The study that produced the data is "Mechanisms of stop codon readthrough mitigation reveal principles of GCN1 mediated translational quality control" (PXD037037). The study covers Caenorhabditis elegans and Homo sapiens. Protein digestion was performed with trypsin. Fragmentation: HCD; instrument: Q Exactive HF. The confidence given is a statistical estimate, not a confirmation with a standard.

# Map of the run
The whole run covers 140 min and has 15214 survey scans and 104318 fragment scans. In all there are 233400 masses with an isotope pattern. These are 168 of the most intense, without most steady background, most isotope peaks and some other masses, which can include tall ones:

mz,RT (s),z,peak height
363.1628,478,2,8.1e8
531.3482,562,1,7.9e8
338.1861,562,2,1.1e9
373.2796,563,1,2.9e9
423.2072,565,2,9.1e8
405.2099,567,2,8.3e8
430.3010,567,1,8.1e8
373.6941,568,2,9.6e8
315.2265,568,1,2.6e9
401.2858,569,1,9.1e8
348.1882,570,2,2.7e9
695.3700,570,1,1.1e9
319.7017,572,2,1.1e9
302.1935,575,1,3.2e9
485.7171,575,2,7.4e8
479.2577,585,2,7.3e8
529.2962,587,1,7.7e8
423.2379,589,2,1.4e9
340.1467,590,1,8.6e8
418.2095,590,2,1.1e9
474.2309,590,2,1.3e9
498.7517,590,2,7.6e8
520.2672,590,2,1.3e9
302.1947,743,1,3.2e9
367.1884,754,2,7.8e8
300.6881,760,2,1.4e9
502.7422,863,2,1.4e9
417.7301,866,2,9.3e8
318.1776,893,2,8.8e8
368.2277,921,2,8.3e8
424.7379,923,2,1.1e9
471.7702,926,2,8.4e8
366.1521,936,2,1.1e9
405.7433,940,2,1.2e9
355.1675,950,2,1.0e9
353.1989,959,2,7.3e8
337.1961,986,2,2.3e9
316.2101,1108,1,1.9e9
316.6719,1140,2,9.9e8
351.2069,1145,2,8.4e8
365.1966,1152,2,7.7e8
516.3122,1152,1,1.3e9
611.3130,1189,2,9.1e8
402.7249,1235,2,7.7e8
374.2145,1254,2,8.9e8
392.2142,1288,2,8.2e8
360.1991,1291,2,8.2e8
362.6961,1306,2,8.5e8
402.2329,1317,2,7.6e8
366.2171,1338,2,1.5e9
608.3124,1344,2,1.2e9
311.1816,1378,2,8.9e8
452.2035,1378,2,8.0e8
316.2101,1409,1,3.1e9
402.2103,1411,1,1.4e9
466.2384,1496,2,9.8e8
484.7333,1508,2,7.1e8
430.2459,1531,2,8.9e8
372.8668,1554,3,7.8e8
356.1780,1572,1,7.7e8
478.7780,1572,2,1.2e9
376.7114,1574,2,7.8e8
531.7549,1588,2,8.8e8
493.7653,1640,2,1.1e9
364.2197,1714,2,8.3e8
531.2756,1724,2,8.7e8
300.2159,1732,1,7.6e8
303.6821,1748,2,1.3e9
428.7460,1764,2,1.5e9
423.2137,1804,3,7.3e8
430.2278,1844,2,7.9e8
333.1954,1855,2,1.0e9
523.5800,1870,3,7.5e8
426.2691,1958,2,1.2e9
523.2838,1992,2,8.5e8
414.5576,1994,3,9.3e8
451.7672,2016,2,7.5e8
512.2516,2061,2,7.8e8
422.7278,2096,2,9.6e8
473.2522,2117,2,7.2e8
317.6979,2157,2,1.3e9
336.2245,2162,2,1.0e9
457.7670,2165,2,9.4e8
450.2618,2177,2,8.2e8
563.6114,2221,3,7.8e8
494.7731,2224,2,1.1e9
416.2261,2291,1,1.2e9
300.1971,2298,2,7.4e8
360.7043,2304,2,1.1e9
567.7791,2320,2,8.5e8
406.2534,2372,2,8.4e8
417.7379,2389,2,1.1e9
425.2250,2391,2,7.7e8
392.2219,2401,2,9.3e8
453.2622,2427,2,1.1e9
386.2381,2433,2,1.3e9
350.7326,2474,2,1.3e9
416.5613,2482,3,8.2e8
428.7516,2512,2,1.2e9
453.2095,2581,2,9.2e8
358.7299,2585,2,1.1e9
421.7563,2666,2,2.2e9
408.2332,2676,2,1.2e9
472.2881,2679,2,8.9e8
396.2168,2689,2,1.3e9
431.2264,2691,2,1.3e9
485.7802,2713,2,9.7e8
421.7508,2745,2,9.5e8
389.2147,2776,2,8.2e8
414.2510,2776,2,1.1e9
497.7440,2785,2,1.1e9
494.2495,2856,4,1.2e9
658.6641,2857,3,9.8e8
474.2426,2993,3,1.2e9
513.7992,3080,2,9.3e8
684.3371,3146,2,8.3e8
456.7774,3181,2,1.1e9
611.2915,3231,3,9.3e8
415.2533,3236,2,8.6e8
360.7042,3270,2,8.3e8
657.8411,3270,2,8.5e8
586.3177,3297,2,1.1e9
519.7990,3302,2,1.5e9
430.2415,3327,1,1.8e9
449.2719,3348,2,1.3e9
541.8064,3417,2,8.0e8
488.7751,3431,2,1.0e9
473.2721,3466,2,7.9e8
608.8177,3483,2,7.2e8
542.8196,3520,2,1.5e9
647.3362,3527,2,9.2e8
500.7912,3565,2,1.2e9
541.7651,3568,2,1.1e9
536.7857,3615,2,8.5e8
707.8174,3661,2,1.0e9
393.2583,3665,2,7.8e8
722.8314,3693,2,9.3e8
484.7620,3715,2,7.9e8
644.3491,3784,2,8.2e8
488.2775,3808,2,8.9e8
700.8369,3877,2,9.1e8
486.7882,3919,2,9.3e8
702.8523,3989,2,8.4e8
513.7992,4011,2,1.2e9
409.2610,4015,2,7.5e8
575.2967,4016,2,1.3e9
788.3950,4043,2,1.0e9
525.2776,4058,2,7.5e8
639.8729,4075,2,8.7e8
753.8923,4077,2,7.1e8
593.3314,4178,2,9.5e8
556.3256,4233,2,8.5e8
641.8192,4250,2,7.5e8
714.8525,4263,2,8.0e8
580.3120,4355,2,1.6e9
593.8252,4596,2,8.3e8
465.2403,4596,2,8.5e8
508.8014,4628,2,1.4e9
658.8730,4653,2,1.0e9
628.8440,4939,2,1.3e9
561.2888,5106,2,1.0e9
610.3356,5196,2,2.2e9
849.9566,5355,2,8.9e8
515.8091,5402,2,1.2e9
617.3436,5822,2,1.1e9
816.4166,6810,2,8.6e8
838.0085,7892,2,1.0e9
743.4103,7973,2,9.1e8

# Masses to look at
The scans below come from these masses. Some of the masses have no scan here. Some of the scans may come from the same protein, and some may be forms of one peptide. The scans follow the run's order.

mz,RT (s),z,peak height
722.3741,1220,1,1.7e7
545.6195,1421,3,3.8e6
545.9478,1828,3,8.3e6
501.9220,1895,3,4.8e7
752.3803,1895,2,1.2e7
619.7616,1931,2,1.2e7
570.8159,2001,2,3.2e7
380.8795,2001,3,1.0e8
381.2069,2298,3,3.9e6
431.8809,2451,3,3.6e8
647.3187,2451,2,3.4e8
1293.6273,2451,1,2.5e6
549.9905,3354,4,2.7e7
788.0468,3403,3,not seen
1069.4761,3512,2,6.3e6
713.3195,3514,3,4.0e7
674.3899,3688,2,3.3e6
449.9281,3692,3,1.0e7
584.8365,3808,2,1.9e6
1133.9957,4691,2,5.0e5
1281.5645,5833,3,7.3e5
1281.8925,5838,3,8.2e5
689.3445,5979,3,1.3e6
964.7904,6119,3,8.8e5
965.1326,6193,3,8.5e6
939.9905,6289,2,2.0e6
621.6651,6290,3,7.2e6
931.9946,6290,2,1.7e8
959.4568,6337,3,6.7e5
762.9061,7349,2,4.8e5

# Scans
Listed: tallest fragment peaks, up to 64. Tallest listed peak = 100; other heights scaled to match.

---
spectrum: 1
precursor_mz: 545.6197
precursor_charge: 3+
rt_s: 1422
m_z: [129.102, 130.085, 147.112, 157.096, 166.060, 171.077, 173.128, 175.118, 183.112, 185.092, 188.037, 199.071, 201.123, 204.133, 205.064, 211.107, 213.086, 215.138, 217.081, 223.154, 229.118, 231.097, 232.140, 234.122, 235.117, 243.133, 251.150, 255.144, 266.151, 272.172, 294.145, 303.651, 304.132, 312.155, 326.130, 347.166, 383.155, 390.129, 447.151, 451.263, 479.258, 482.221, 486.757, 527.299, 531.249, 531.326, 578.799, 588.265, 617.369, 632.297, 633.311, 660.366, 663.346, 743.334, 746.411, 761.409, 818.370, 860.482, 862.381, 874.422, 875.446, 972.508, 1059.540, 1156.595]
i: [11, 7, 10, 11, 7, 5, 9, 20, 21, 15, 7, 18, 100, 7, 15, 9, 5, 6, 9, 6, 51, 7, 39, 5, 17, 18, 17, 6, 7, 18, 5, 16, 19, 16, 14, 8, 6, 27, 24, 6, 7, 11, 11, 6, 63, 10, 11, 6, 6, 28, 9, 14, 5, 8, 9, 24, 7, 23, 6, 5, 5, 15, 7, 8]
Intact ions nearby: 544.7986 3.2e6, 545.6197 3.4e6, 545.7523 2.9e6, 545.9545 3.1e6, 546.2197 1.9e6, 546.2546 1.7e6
Assignment: DLLHPSPEEEK[Carbamidomethyl]RK
Match confidence: fair, 70%
Other possibilities: other - speculative, 30%
Fragment ions: y1 147.112; y4 617.369; y5 746.411; y6 875.446; y7 972.508; y7²⁺ 486.757; y8 1059.540; y9 1156.595; y9²⁺ 578.799; b2 229.118; b4 479.258; b6 663.346; y1-H2O 129.102; y1-NH3 130.085; b2-H2O 211.107; a2 201.123; a4 451.263

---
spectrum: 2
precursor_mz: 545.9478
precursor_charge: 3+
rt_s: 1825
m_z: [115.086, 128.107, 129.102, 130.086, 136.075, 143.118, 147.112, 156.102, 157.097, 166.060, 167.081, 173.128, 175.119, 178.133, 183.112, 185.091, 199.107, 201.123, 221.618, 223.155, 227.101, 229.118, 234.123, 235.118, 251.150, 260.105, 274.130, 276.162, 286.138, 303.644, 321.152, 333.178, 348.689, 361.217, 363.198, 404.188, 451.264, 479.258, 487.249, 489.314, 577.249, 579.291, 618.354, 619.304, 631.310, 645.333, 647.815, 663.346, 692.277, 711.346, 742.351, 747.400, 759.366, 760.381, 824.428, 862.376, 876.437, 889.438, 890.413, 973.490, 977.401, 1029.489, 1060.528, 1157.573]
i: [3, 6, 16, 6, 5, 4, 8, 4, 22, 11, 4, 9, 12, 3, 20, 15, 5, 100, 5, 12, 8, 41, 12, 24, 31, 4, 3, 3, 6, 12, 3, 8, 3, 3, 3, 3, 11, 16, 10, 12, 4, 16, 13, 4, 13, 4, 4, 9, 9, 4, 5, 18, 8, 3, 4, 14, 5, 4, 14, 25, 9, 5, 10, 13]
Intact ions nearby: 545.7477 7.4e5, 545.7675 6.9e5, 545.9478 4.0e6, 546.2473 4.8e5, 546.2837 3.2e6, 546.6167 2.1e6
Assignment: DLLHPSPEEEK[Carboxymethyl]RK
Match confidence: tentative, 60%
Other possibilities: other - tentative, 40%
Fragment ions: y1 147.112; y3 489.314; y4 618.354; y5 747.400; y6 876.437; y7 973.490; y7²⁺ 487.249; y8 1060.528; y9 1157.573; y9²⁺ 579.291; y10²⁺ 647.815; b2 229.118; b4 479.258; b6 663.346; b8 889.438; y1-H2O 129.102; y1-NH3 130.086; b6-H2O 645.333; a2 201.123; a4 451.264; PS-CO internal 157.097; PS-H2O internal 167.081; PS internal 185.091; PE-CO internal 199.107; LH-CO internal 223.155; PE internal 227.101; HP internal 235.118; LH internal 251.150

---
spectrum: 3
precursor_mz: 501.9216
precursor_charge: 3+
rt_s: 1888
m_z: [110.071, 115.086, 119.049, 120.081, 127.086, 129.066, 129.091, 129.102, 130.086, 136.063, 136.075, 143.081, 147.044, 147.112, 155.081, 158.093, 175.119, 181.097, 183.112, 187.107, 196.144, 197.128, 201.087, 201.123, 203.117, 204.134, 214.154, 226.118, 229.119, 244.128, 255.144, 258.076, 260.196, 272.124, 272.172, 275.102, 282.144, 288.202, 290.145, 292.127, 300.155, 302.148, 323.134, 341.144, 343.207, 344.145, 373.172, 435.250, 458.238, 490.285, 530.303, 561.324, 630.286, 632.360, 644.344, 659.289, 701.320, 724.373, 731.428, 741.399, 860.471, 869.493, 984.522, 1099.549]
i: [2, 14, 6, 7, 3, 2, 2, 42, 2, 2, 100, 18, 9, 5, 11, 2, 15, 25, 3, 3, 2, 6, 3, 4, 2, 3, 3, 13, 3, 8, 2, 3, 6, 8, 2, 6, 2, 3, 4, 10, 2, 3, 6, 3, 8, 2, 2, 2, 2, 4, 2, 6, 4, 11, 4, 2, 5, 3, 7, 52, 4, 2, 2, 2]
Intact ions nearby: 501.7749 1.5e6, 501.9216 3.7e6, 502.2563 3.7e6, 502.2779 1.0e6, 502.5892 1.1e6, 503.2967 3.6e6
Assignment: YQIDDKPNNQIR
Match confidence: firm, 99%
Fragment ions: y1 175.119; y2 288.202; y4 530.303; y5 644.344; y6 741.399; y7 869.493; y7²⁺ 435.250; y8 984.522; y9 1099.549; b2 292.127; y1-NH3 158.093; y6-NH3 724.373; b2-NH3 275.102; ID-CO internal 201.123; ID internal 229.119; DK internal 244.128; IDD internal 344.145; imm. Y 136.075

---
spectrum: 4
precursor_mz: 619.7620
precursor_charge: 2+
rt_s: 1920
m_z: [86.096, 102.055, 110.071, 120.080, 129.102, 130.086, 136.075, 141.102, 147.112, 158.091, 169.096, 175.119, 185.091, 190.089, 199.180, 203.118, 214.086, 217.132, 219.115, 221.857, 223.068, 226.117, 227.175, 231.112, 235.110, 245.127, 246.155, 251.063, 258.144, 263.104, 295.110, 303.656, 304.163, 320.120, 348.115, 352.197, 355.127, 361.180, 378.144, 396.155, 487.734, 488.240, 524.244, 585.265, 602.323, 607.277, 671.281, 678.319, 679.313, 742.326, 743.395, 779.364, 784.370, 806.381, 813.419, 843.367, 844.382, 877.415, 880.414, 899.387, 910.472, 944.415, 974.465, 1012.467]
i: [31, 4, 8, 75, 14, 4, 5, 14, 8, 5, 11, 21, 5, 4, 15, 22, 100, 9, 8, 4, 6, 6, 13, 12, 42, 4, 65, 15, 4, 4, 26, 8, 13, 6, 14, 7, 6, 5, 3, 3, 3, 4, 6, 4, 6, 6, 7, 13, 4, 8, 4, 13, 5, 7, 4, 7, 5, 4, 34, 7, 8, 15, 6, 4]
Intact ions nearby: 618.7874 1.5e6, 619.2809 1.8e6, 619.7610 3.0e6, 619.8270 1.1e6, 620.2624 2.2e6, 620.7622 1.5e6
Assignment: FM[Oxidation]TTAM[Oxidation]YDAR
Match confidence: firm, 99%
Fragment ions: y1 175.119; y2 246.155; y3 361.180; y4 524.244; y5 671.281; y6 742.326; y7 843.367; y8 944.415; b2 295.110; b3 396.155; y1-NH3 158.091; y6-CH4SO 678.319; y7-CH4SO 779.364; y8-CH4SO 880.414; b2-CH4SO 231.112; b3-H2O 378.144; imm. F 120.080; imm. Y 136.075

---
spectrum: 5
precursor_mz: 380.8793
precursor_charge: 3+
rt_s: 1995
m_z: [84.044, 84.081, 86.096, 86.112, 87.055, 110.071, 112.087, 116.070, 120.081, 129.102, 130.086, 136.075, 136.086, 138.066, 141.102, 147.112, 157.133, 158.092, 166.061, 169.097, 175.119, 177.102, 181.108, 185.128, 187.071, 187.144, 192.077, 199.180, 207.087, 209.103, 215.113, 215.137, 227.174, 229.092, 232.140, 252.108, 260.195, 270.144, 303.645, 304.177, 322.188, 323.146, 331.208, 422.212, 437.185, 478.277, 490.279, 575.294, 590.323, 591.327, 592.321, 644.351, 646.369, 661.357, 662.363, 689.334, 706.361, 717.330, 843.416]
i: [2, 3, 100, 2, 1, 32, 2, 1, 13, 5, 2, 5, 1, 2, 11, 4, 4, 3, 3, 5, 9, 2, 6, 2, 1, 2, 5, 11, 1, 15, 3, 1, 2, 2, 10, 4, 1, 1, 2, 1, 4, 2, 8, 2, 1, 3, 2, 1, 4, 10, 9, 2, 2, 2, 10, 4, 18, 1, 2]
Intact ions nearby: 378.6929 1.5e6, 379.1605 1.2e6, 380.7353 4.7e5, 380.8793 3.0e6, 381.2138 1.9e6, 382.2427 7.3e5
Assignment: ILAHNNFVGR
Match confidence: firm, 99%
Fragment ions: y1 175.119; y2 232.140; y3 331.208; y4 478.277; y5 592.321; y6 706.361; y7 843.416; y7²⁺ 422.212; b2 227.174; y1-NH3 158.092; y2-NH3 215.113; y5-NH3 575.294; y6-NH3 689.334; a2 199.180; LA-CO internal 157.133; AH-CO internal 181.108; LA internal 185.128; AH internal 209.103; NN internal 229.092; HN internal 252.108; LAH internal 322.188; AHN internal 323.146; AHNN internal 437.185; imm. L/I 86.096; imm. N 87.055; imm. H 110.071; imm. R-NH3 112.087; imm. F 120.081

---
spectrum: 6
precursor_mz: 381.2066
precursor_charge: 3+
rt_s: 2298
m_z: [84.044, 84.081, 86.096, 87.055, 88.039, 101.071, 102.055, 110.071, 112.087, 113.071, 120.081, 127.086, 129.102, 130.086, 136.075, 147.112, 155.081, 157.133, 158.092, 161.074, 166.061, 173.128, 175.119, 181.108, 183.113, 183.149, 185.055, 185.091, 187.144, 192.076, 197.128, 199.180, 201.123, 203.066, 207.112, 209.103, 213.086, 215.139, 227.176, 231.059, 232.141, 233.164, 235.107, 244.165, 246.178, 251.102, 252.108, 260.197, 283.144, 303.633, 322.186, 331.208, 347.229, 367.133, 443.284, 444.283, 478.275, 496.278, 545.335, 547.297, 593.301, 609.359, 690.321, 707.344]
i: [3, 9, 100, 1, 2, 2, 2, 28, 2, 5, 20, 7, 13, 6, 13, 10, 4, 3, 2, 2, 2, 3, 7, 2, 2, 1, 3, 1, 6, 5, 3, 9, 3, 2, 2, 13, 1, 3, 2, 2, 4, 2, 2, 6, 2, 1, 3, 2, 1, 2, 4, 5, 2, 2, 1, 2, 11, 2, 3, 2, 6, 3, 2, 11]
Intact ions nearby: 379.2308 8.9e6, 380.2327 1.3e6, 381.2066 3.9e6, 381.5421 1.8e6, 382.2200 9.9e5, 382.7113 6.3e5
Compared with scan 5, the neutral mass is about 0.98 Da heavier. The peaks in common include scan 5's b2, y1, y2, y3 and y4. Shifted by that mass: that scan's y5 to 593.301, y6 to 707.344.
Assignment: ILAHNN[Deamidated]FVGR
Match confidence: good, 95%
Fragment ions: y1 175.119; y2 232.141; y3 331.208; y4 478.275; y5 593.301; y6 707.344; b2 227.176; y1-NH3 158.092; y6-NH3 690.321; a2 199.180; AH-CO internal 181.108; AH internal 209.103; HN internal 252.108; LAH internal 322.186; HNN[Deamidated] internal 367.133; imm. L/I 86.096; imm. N 87.055; imm. H 110.071; imm. R-NH3 112.087; imm. F 120.081

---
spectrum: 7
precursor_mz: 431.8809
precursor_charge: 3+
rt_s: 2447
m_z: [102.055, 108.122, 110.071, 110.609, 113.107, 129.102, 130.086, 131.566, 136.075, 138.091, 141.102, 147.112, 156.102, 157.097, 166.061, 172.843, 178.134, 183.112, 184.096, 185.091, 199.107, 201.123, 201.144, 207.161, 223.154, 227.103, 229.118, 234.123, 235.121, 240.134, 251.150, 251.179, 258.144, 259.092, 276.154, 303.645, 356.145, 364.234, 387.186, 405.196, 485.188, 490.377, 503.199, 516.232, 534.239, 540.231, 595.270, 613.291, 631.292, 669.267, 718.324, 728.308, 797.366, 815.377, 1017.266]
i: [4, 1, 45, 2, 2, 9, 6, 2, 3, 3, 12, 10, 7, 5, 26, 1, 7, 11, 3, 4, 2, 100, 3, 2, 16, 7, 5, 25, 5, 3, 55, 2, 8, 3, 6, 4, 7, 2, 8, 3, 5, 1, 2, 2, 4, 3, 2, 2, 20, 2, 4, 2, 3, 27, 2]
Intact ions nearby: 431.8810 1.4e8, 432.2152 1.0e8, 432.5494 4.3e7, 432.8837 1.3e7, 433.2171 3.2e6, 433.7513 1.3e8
Assignment: DLLHPSPEEEK
Match confidence: firm, 99%
Fragment ions: y1 147.112; y2 276.154; y3 405.196; y4 534.239; y5 631.292; y6 718.324; y7 815.377; b2 229.118; b4²⁺ 240.134; y1-H2O 129.102; y1-NH3 130.086; y2-H2O 258.144; y3-H2O 387.186; y4-H2O 516.232; y7-H2O 797.366; a2 201.123; PS-CO internal 157.097; PS internal 185.091; PE-CO internal 199.107; LH-CO internal 223.154; PE internal 227.103; LH internal 251.150; EE internal 259.092; PEE internal 356.145; LLH internal 364.234; PEEE internal 485.188; PSPEE internal 540.231; PSPEEE internal 669.267; imm. E 102.055; imm. H 110.071

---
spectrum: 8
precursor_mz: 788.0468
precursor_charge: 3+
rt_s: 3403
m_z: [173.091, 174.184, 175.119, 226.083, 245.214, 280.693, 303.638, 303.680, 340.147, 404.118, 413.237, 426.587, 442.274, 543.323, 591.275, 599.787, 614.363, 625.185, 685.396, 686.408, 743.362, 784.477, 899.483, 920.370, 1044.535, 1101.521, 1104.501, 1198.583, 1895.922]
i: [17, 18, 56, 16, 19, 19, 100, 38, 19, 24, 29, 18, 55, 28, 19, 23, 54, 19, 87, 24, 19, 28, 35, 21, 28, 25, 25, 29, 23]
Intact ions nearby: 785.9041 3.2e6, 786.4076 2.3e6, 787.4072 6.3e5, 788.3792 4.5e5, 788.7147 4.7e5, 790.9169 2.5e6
Assignment: TAANAAATATETTC[Carbamidomethyl]QDVAATPVAR
Match confidence: good, 90%
Fragment ions: y1 175.119; y4 442.274; y5 543.323; y6 614.363; y7 685.396; y8 784.477; y9 899.483; b2 173.091; b9 743.362; C[Carbamidomethyl]QD internal 404.118

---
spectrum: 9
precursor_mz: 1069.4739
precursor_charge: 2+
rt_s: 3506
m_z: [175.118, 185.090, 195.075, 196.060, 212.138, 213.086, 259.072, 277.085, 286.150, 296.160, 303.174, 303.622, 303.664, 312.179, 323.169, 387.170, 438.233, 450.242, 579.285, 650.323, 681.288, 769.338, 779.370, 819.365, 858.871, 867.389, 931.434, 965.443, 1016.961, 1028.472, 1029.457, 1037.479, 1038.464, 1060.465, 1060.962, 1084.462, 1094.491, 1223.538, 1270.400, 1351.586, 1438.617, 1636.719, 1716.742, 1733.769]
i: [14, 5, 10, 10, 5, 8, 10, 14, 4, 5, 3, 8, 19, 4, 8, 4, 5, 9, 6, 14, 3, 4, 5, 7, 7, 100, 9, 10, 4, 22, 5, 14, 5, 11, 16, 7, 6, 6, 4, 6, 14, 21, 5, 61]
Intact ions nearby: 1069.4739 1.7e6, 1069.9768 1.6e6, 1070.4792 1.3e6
Assignment: EM[Oxidation]KPPTSQEEWEAEFQR
Match confidence: firm, 99%
Fragment ions: y1 175.118; y2 303.174; y3 450.242; y4 579.285; y5 650.323; y6 779.370; y7 965.443; y8 1094.491; y9 1223.538; y10 1351.586; y11 1438.617; y13 1636.719; y14 1733.769; y14²⁺ 867.389; y15²⁺ 931.434; b2 277.085; y2-NH3 286.150; y14-NH3 1716.742; y14-NH3²⁺ 858.871; b2-CH4SO 213.086; b2-H2O 259.072; b3-H2O 387.170; b4-CH4SO 438.233; precursor-CH4SO²⁺ 1037.479; precursor-H2O²⁺ 1060.465; precursor-NH3²⁺ 1060.962; PPT internal 296.160

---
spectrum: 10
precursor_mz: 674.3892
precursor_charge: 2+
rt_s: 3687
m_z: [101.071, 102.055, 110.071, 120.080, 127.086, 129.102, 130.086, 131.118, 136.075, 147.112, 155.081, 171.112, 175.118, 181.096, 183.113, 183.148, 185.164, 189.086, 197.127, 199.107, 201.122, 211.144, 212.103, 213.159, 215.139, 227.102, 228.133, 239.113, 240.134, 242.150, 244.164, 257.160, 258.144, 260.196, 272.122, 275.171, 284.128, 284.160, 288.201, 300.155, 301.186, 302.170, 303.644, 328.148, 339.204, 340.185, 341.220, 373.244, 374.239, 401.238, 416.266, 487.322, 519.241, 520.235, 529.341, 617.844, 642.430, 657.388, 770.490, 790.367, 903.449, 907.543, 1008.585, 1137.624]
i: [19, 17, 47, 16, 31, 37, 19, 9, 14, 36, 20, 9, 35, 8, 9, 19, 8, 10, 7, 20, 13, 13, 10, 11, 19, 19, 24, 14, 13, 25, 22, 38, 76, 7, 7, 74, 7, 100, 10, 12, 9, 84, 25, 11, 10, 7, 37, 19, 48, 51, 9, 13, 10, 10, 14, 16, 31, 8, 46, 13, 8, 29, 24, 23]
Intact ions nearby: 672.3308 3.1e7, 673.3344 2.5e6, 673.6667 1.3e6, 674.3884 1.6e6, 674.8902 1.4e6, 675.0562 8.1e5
Assignment: LPETHQLLQLR
Match confidence: firm, 99%
Fragment ions: y1 175.118; y2 288.201; y3 416.266; y4 529.341; y5 642.430; y6 770.490; y7 907.543; y8 1008.585; y9 1137.624; y10²⁺ 617.844; b2 211.144; b3 340.185; a2 183.148; PET internal 328.148; imm. Q 101.071; imm. E 102.055; imm. H 110.071

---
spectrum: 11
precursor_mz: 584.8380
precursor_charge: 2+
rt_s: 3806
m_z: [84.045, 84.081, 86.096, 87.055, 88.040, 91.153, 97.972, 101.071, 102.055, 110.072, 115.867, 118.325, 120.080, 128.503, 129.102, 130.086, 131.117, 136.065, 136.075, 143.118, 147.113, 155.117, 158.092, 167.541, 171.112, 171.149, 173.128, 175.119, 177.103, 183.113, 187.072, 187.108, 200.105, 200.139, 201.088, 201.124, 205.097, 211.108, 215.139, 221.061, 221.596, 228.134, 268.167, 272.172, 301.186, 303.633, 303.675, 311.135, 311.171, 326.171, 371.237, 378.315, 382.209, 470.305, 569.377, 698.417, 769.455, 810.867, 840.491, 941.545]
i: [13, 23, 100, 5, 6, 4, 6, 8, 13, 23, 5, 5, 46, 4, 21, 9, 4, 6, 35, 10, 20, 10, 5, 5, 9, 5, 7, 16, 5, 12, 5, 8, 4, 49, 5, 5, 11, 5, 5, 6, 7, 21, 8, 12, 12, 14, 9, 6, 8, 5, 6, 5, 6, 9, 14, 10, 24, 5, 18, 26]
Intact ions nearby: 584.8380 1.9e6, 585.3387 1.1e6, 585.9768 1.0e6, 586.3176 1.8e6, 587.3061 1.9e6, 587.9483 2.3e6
Assignment: NLTAAEVVVPR
Match confidence: firm, 99%
Fragment ions: y1 175.119; y2 272.172; y3 371.237; y4 470.305; y5 569.377; y6 698.417; y7 769.455; y8 840.491; y9 941.545; b2 228.134; y1-NH3 158.092; b2-NH3 211.108; b3-H2O 311.171; b4-H2O 382.209; a1 87.055; a2 200.139; a3 301.186; AE internal 201.088; LT internal 215.139; imm. E-H2O 84.045; imm. L/I 86.096; imm. E 102.055

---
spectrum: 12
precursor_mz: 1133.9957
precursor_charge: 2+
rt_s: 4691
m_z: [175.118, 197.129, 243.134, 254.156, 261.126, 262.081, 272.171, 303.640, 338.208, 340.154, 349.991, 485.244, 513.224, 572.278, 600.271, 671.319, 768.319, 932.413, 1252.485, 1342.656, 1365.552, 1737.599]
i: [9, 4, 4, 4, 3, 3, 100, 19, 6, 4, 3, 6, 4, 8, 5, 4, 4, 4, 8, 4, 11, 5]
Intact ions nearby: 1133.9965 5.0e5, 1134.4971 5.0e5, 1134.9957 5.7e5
Assignment: ELLM[Oxidation]NADVIC[Carbamidomethyl]C[Carbamidomethyl]TC[Carbamidomethyl]VGAGDPR
Match confidence: good, 90%
Fragment ions: y1 175.118; y2 272.171; y6 572.278; y11 1252.485; b2 243.134; b3-H2O 338.208; b4-H2O 485.244; b5-NH3 600.271; LM[Oxidation] internal 261.126

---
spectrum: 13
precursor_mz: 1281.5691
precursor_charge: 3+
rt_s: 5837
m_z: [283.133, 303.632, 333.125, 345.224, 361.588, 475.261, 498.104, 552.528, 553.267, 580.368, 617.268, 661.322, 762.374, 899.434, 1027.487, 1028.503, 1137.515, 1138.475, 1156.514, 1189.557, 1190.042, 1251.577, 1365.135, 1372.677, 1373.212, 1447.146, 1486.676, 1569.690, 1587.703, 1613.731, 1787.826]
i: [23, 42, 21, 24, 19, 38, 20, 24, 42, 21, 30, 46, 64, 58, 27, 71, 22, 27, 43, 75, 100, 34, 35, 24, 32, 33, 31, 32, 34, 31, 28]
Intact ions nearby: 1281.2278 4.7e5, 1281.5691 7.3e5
Assignment: AM[Oxidation]NGNLSNMYEVLN[Deamidated]NNEESLTC[Carbamidomethyl]GIEQHTGENVSR via the M+1 peak
Match confidence: tentative, 50%
Other possibilities: AM[Oxidation]NGNLSNMYEVLNNN[Deamidated]EESLTC[Carbamidomethyl]GIEQHTGENVSR via the M+1 peak - speculative, 15%; AM[Oxidation]NGNLSNMYEVLNN[Deamidated]NEESLTC[Carbamidomethyl]GIEQHTGENVSR via the M+1 peak - speculative, 15%; AM[Oxidation]NGNLSNMYEVLNNNEESLTC[Carbamidomethyl]GIEQHTGENVSR via the M+2 peak - speculative, 10%; other - speculative, 10%
Either deamidation, or the instrument picked a heavier isotope.
Fragment ions for the first candidate: y4 475.261; y6 661.322; y7 762.374; y8 899.434; y9 1027.487; y10 1156.514; y13 1486.676; y14 1587.703; y16 1787.826; y20²⁺ 1137.515; y22²⁺ 1251.577; y25²⁺ 1447.146; y27²⁺ 1569.690; b3 333.125; b6 617.268

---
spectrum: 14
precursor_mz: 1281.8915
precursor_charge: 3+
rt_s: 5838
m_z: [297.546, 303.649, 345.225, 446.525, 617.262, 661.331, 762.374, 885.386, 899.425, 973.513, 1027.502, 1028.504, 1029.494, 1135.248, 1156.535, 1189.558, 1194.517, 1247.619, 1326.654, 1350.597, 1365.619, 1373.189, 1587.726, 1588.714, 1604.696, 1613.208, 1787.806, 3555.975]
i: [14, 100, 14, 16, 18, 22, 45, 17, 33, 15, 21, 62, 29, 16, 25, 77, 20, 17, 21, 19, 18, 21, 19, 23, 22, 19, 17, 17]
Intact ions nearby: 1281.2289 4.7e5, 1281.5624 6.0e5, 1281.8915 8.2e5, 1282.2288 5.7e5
Assignment: AM[Oxidation]NGNLSNMYEVLNN[Deamidated]NEESLTC[Carbamidomethyl]GIEQHTGENVSR via the M+2 peak
Match confidence: speculative, 25%
Other possibilities: AM[Oxidation]NGNLSNMYEVLNNN[Deamidated]EESLTC[Carbamidomethyl]GIEQHTGENVSR via the M+2 peak - speculative, 25%; AM[Oxidation]NGNLSNMYEVLN[Deamidated]NNEESLTC[Carbamidomethyl]GIEQHTGENVSR via the M+2 peak - speculative, 25%; AM[Oxidation]NGNLSN[Deamidated]MYEVLNNNEESLTC[Carbamidomethyl]GIEQHTGENVSR via the M+2 peak - speculative, 15%
Fragment ions for the first candidate: y6 661.331; y7 762.374; y8 899.425; y9 1027.502; y10 1156.535; y12 1326.654; y14 1587.726; y16 1787.806; y24²⁺ 1365.619; y28²⁺ 1613.208; b6 617.262; y28-NH3²⁺ 1604.696; b9-CH4SO 885.386; y9 M+1 1028.504

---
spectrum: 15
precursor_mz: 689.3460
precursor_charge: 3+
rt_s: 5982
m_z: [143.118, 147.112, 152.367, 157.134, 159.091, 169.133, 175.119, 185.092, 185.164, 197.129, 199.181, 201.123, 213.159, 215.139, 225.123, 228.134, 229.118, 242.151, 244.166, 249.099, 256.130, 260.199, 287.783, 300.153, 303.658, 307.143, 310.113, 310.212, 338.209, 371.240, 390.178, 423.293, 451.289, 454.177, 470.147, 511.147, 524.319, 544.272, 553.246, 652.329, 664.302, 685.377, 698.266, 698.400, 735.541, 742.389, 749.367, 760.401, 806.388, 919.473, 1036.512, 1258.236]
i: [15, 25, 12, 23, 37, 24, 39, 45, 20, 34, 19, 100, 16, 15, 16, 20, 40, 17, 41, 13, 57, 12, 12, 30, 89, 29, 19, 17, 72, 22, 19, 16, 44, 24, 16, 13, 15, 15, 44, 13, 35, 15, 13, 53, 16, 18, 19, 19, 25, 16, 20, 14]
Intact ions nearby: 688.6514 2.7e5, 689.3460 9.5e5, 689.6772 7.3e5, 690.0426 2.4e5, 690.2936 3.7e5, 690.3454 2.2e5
Assignment: [Gln->pyro-Glu]-QLILVGDHC[Carbamidomethyl]QLGPVVM[Oxidation]C[Carbamidomethyl]K
Match confidence: firm, 99%
Fragment ions: y1 147.112; y2 307.143; y3 454.177; y4 553.246; y6 749.367; y7 806.388; y8 919.473; y17³⁺ 652.329; b2 225.123; b3 338.209; b4 451.289; y3-CH4SO 390.178; y7-CH4SO 742.389; y11-NH3²⁺ 664.302; a2 197.129; a3 310.212; a4 423.293; GDH internal 310.113; GDHC[Carbamidomethyl] internal 470.147

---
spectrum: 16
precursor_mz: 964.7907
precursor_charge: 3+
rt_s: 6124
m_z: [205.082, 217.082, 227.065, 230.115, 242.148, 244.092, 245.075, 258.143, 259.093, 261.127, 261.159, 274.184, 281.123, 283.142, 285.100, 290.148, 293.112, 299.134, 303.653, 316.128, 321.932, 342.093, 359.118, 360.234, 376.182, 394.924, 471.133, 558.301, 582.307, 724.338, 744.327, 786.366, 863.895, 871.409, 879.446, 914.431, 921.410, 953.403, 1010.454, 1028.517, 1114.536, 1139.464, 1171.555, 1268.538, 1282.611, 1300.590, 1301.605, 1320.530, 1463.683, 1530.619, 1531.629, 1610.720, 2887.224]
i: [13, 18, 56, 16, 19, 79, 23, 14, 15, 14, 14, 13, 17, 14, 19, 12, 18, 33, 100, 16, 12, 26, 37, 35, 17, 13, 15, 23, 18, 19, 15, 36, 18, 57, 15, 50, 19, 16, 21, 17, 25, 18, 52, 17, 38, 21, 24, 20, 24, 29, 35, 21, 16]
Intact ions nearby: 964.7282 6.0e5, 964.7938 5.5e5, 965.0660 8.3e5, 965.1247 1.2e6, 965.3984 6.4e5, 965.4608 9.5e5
Assignment: M[Oxidation]HPALSAFPSNIFYEGSLQN[Ammonia-loss]GVTAADR
Match confidence: speculative, 35%
Other possibilities: other - fair, 65%
Fragment ions: y2 290.148; y8 786.366; y9 914.431; y11 1114.536; y12 1171.555; y13 1300.590; y14 1463.683; y15 1610.720; b2 285.100; b7 724.338; b8 871.409; b12 1282.611; GSL internal 258.143; PSN-H2O internal 281.123; PSN internal 299.134

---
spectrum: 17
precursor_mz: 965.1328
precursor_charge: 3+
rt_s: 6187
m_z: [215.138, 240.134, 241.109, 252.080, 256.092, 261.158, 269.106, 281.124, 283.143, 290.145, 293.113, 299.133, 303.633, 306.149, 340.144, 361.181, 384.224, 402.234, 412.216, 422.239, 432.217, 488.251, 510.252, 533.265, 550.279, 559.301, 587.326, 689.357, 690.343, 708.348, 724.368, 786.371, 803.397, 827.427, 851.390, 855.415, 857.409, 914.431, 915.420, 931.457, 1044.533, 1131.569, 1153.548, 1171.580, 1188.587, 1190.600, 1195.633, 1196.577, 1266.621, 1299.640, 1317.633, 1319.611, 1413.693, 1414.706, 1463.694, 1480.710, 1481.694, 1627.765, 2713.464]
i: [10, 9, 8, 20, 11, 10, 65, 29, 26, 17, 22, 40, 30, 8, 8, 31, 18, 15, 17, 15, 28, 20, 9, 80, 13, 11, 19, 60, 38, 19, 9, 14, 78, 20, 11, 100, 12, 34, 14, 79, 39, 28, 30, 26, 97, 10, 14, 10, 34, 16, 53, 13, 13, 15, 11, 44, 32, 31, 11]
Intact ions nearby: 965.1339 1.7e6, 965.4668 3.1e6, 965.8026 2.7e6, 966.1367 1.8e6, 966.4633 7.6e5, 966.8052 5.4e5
Assignment: MHPALSAFPSNIFYEGSLQNGVTAADR
Match confidence: firm, 99%
Fragment ions: y2 290.145; y3 361.181; y4 432.217; y5 533.265; y7 689.357; y8 803.397; y9 931.457; y10 1044.533; y11 1131.569; y12 1188.587; y13 1317.633; y14 1480.710; y15 1627.765; b2 269.106; b5 550.279; b7 708.348; b8 855.415; b11 1153.548; b12 1266.621; b13 1413.693; y8-NH3 786.371; y9-NH3 914.431; b7-H2O 690.343; a2 241.109; IF internal 261.158; PSN-H2O internal 281.124; YE internal 293.113; PSN internal 299.133; PSNI internal 412.216; b13 M+1 1414.706

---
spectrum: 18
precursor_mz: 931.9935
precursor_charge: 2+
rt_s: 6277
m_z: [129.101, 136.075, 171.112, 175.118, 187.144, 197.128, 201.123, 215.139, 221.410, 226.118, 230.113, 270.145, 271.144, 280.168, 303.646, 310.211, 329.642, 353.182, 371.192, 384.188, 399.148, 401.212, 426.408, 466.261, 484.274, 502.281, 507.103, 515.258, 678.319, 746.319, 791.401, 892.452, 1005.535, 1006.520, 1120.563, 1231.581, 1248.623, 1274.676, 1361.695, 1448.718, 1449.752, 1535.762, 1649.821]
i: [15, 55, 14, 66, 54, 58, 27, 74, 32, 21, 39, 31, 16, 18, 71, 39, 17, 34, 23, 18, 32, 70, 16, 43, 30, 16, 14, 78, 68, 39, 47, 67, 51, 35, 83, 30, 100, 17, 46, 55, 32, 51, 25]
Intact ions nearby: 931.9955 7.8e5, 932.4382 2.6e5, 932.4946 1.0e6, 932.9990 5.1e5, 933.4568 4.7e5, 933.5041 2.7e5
Assignment: ITISSLQDLTLYNPER
Match confidence: firm, 99%
Fragment ions: y1 175.118; y3 401.212; y4 515.258; y5 678.319; y6 791.401; y7 892.452; y8 1005.535; y9 1120.563; y10 1248.623; y11 1361.695; y12 1448.718; y13 1535.762; b2 215.139; b5 502.281; y3-NH3 384.188; y10-NH3 1231.581; b2-H2O 197.128; b3-H2O 310.211; b5-H2O 484.274; a2 187.144; IS internal 201.123; imm. Y 136.075

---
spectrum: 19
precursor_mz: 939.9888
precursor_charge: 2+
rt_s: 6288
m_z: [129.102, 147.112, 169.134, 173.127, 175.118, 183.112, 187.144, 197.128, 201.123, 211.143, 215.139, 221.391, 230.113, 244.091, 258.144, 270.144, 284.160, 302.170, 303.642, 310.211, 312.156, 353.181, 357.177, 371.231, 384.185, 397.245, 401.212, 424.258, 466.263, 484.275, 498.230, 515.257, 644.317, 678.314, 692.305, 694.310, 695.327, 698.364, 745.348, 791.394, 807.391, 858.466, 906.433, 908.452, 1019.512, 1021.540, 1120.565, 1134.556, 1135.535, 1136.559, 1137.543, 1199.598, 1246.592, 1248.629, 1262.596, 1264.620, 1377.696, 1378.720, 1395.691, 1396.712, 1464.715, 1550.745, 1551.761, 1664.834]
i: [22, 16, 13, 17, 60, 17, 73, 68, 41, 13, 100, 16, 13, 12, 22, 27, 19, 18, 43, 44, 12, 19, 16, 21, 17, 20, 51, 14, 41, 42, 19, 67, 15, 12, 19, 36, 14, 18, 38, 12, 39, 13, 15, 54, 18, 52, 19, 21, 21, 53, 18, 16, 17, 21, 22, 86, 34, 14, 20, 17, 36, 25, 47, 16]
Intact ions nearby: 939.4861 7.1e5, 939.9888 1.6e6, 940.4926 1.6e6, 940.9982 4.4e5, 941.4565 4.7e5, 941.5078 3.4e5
Assignment: unknown

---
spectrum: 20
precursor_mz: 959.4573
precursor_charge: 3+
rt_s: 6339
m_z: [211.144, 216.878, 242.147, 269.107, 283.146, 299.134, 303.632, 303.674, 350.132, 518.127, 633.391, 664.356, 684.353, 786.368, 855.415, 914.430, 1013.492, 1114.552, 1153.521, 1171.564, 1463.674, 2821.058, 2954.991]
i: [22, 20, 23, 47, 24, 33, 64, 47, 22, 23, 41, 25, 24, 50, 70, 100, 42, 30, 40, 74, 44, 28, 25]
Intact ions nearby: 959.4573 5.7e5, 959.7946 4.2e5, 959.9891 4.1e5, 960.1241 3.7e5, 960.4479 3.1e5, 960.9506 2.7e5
Assignment: MHPALSAFPSNIFYEGSLQN[Ammonia-loss]GVTAADR
Match confidence: speculative, 35%
Other possibilities: other - fair, 65%
Fragment ions: y8 786.368; y9 914.430; y11 1114.552; y12 1171.564; y14 1463.674; b2 269.107; b8 855.415; LQ internal 242.147; PSN internal 299.134; YEG internal 350.132

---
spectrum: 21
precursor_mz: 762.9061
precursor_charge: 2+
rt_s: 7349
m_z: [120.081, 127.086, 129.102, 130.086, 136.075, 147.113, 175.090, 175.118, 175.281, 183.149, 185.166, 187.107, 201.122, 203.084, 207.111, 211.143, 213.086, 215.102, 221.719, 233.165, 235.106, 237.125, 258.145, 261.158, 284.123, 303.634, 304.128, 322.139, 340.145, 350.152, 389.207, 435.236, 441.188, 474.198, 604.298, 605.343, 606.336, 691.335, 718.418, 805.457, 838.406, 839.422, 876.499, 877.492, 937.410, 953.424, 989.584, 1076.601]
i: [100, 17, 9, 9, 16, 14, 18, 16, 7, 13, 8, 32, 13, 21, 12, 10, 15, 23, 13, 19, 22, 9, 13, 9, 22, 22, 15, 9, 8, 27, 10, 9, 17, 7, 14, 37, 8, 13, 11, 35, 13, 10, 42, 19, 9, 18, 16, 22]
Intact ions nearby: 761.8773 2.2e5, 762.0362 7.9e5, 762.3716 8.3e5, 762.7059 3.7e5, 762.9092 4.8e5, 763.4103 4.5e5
Assignment: DVSFSLASLPVSFR
Match confidence: firm, 99%
Fragment ions: y1 175.118; y5 605.343; y6 718.418; y7 805.457; y8 876.499; y9 989.584; y10 1076.601; b2 215.102; b3-H2O 284.123; a2 187.107; LP-CO internal 183.149; SL internal 201.122; SF-CO internal 207.111; LP internal 211.143; SF internal 235.106; SFS-H2O internal 304.128; SFS internal 322.139; imm. F 120.081

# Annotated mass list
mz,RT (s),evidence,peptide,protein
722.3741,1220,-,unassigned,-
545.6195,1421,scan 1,DLLHPSPEEEK[Carbamidomethyl]RK (uncertain),"RPS27, if the peptide is right"
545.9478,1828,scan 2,DLLHPSPEEEK[Carboxymethyl]RK (uncertain),"RPS27, if the peptide is right"
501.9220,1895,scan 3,YQIDDKPNNQIR,MRPS30
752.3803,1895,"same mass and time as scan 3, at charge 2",YQIDDKPNNQIR,MRPS30
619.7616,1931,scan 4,FM[Oxidation]TTAM[Oxidation]YDAR,UPF1
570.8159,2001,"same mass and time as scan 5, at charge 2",ILAHNNFVGR,IGF2BP1 (or a close relative)
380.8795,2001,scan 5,ILAHNNFVGR,IGF2BP1 (or a close relative)
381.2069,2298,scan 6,ILAHNN[Deamidated]FVGR,IGF2BP1 (or a close relative)
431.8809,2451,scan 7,DLLHPSPEEEK,RPS27
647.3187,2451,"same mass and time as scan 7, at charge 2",DLLHPSPEEEK,RPS27
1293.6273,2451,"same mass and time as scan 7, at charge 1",DLLHPSPEEEK,RPS27
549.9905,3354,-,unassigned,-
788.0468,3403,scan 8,TAANAAATATETTC[Carbamidomethyl]QDVAATPVAR,MRPS30
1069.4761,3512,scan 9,EM[Oxidation]KPPTSQEEWEAEFQR,COX15
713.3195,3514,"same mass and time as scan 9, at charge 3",EM[Oxidation]KPPTSQEEWEAEFQR,COX15
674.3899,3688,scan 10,LPETHQLLQLR,COX15
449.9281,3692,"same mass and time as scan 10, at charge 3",LPETHQLLQLR,COX15
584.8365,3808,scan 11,NLTAAEVVVPR,IGF2BP1
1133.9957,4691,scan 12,ELLM[Oxidation]NADVIC[Carbamidomethyl]C[Carbamidomethyl]TC[Carbamidomethyl]VGAGDPR,UPF1
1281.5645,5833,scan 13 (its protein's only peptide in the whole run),AM[Oxidation]NGNLSNMYEVLN[Deamidated]NNEESLTC[Carbamidomethyl]GIEQHTGENVSR via the M+1 peak (uncertain),NIPA2 (rests on one peptide)
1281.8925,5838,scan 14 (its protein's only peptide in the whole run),AM[Oxidation]NGNLSNMYEVLNN[Deamidated]NEESLTC[Carbamidomethyl]GIEQHTGENVSR via the M+2 peak (uncertain),NIPA2 (rests on one peptide)
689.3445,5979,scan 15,[Gln->pyro-Glu]-QLILVGDHC[Carbamidomethyl]QLGPVVM[Oxidation]C[Carbamidomethyl]K,UPF1
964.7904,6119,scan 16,M[Oxidation]HPALSAFPSNIFYEGSLQN[Ammonia-loss]GVTAADR (only a guess),"UPF1, if the peptide is right"
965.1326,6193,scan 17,MHPALSAFPSNIFYEGSLQNGVTAADR,UPF1
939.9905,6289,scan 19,unassigned,-
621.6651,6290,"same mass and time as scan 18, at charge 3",ITISSLQDLTLYNPER,IGF2BP1
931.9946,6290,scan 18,ITISSLQDLTLYNPER,IGF2BP1
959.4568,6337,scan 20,MHPALSAFPSNIFYEGSLQN[Ammonia-loss]GVTAADR (only a guess),"UPF1, if the peptide is right"
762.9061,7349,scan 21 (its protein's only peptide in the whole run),DVSFSLASLPVSFR,NIPA2 (rests on one peptide)

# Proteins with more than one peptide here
- Scans 3 and 8: 2 peptides of Large ribosomal subunit protein mL65 (MRPS30, Q9NP92, Homo sapiens). These scans cover residues 20-43 and 231-242 of its 439 residues.
- Scans 4, 12, 15 and 17: 4 peptides of Regulator of nonsense transcripts 1 (UPF1, Q92900, Homo sapiens). These scans cover residues 616-635, 667-684, 715-741 and 940-949 of its 1129 residues. Scans 16 and 20 may belong here too.
- Scans 5, 6, 11 and 18: 3 peptides of Insulin-like growth factor 2 mRNA-binding protein 1 (IGF2BP1, Q9NZI8, Homo sapiens). These scans cover residues 281-290, 310-325 and 515-525 of its 577 residues. 1 of the peptides could also come from a close relative.
- Scans 9 and 10: 2 peptides of Heme A synthase COX15 (COX15, Q7KZN9, Homo sapiens). These scans cover residues 107-123 and 251-261 of its 410 residues.
- Scans 13, 14 and 21: 2 peptides of Magnesium transporter NIPA2 (NIPA2, Q8N8Q9, Homo sapiens). These scans cover residues 301-314 and 319-352 of its 360 residues.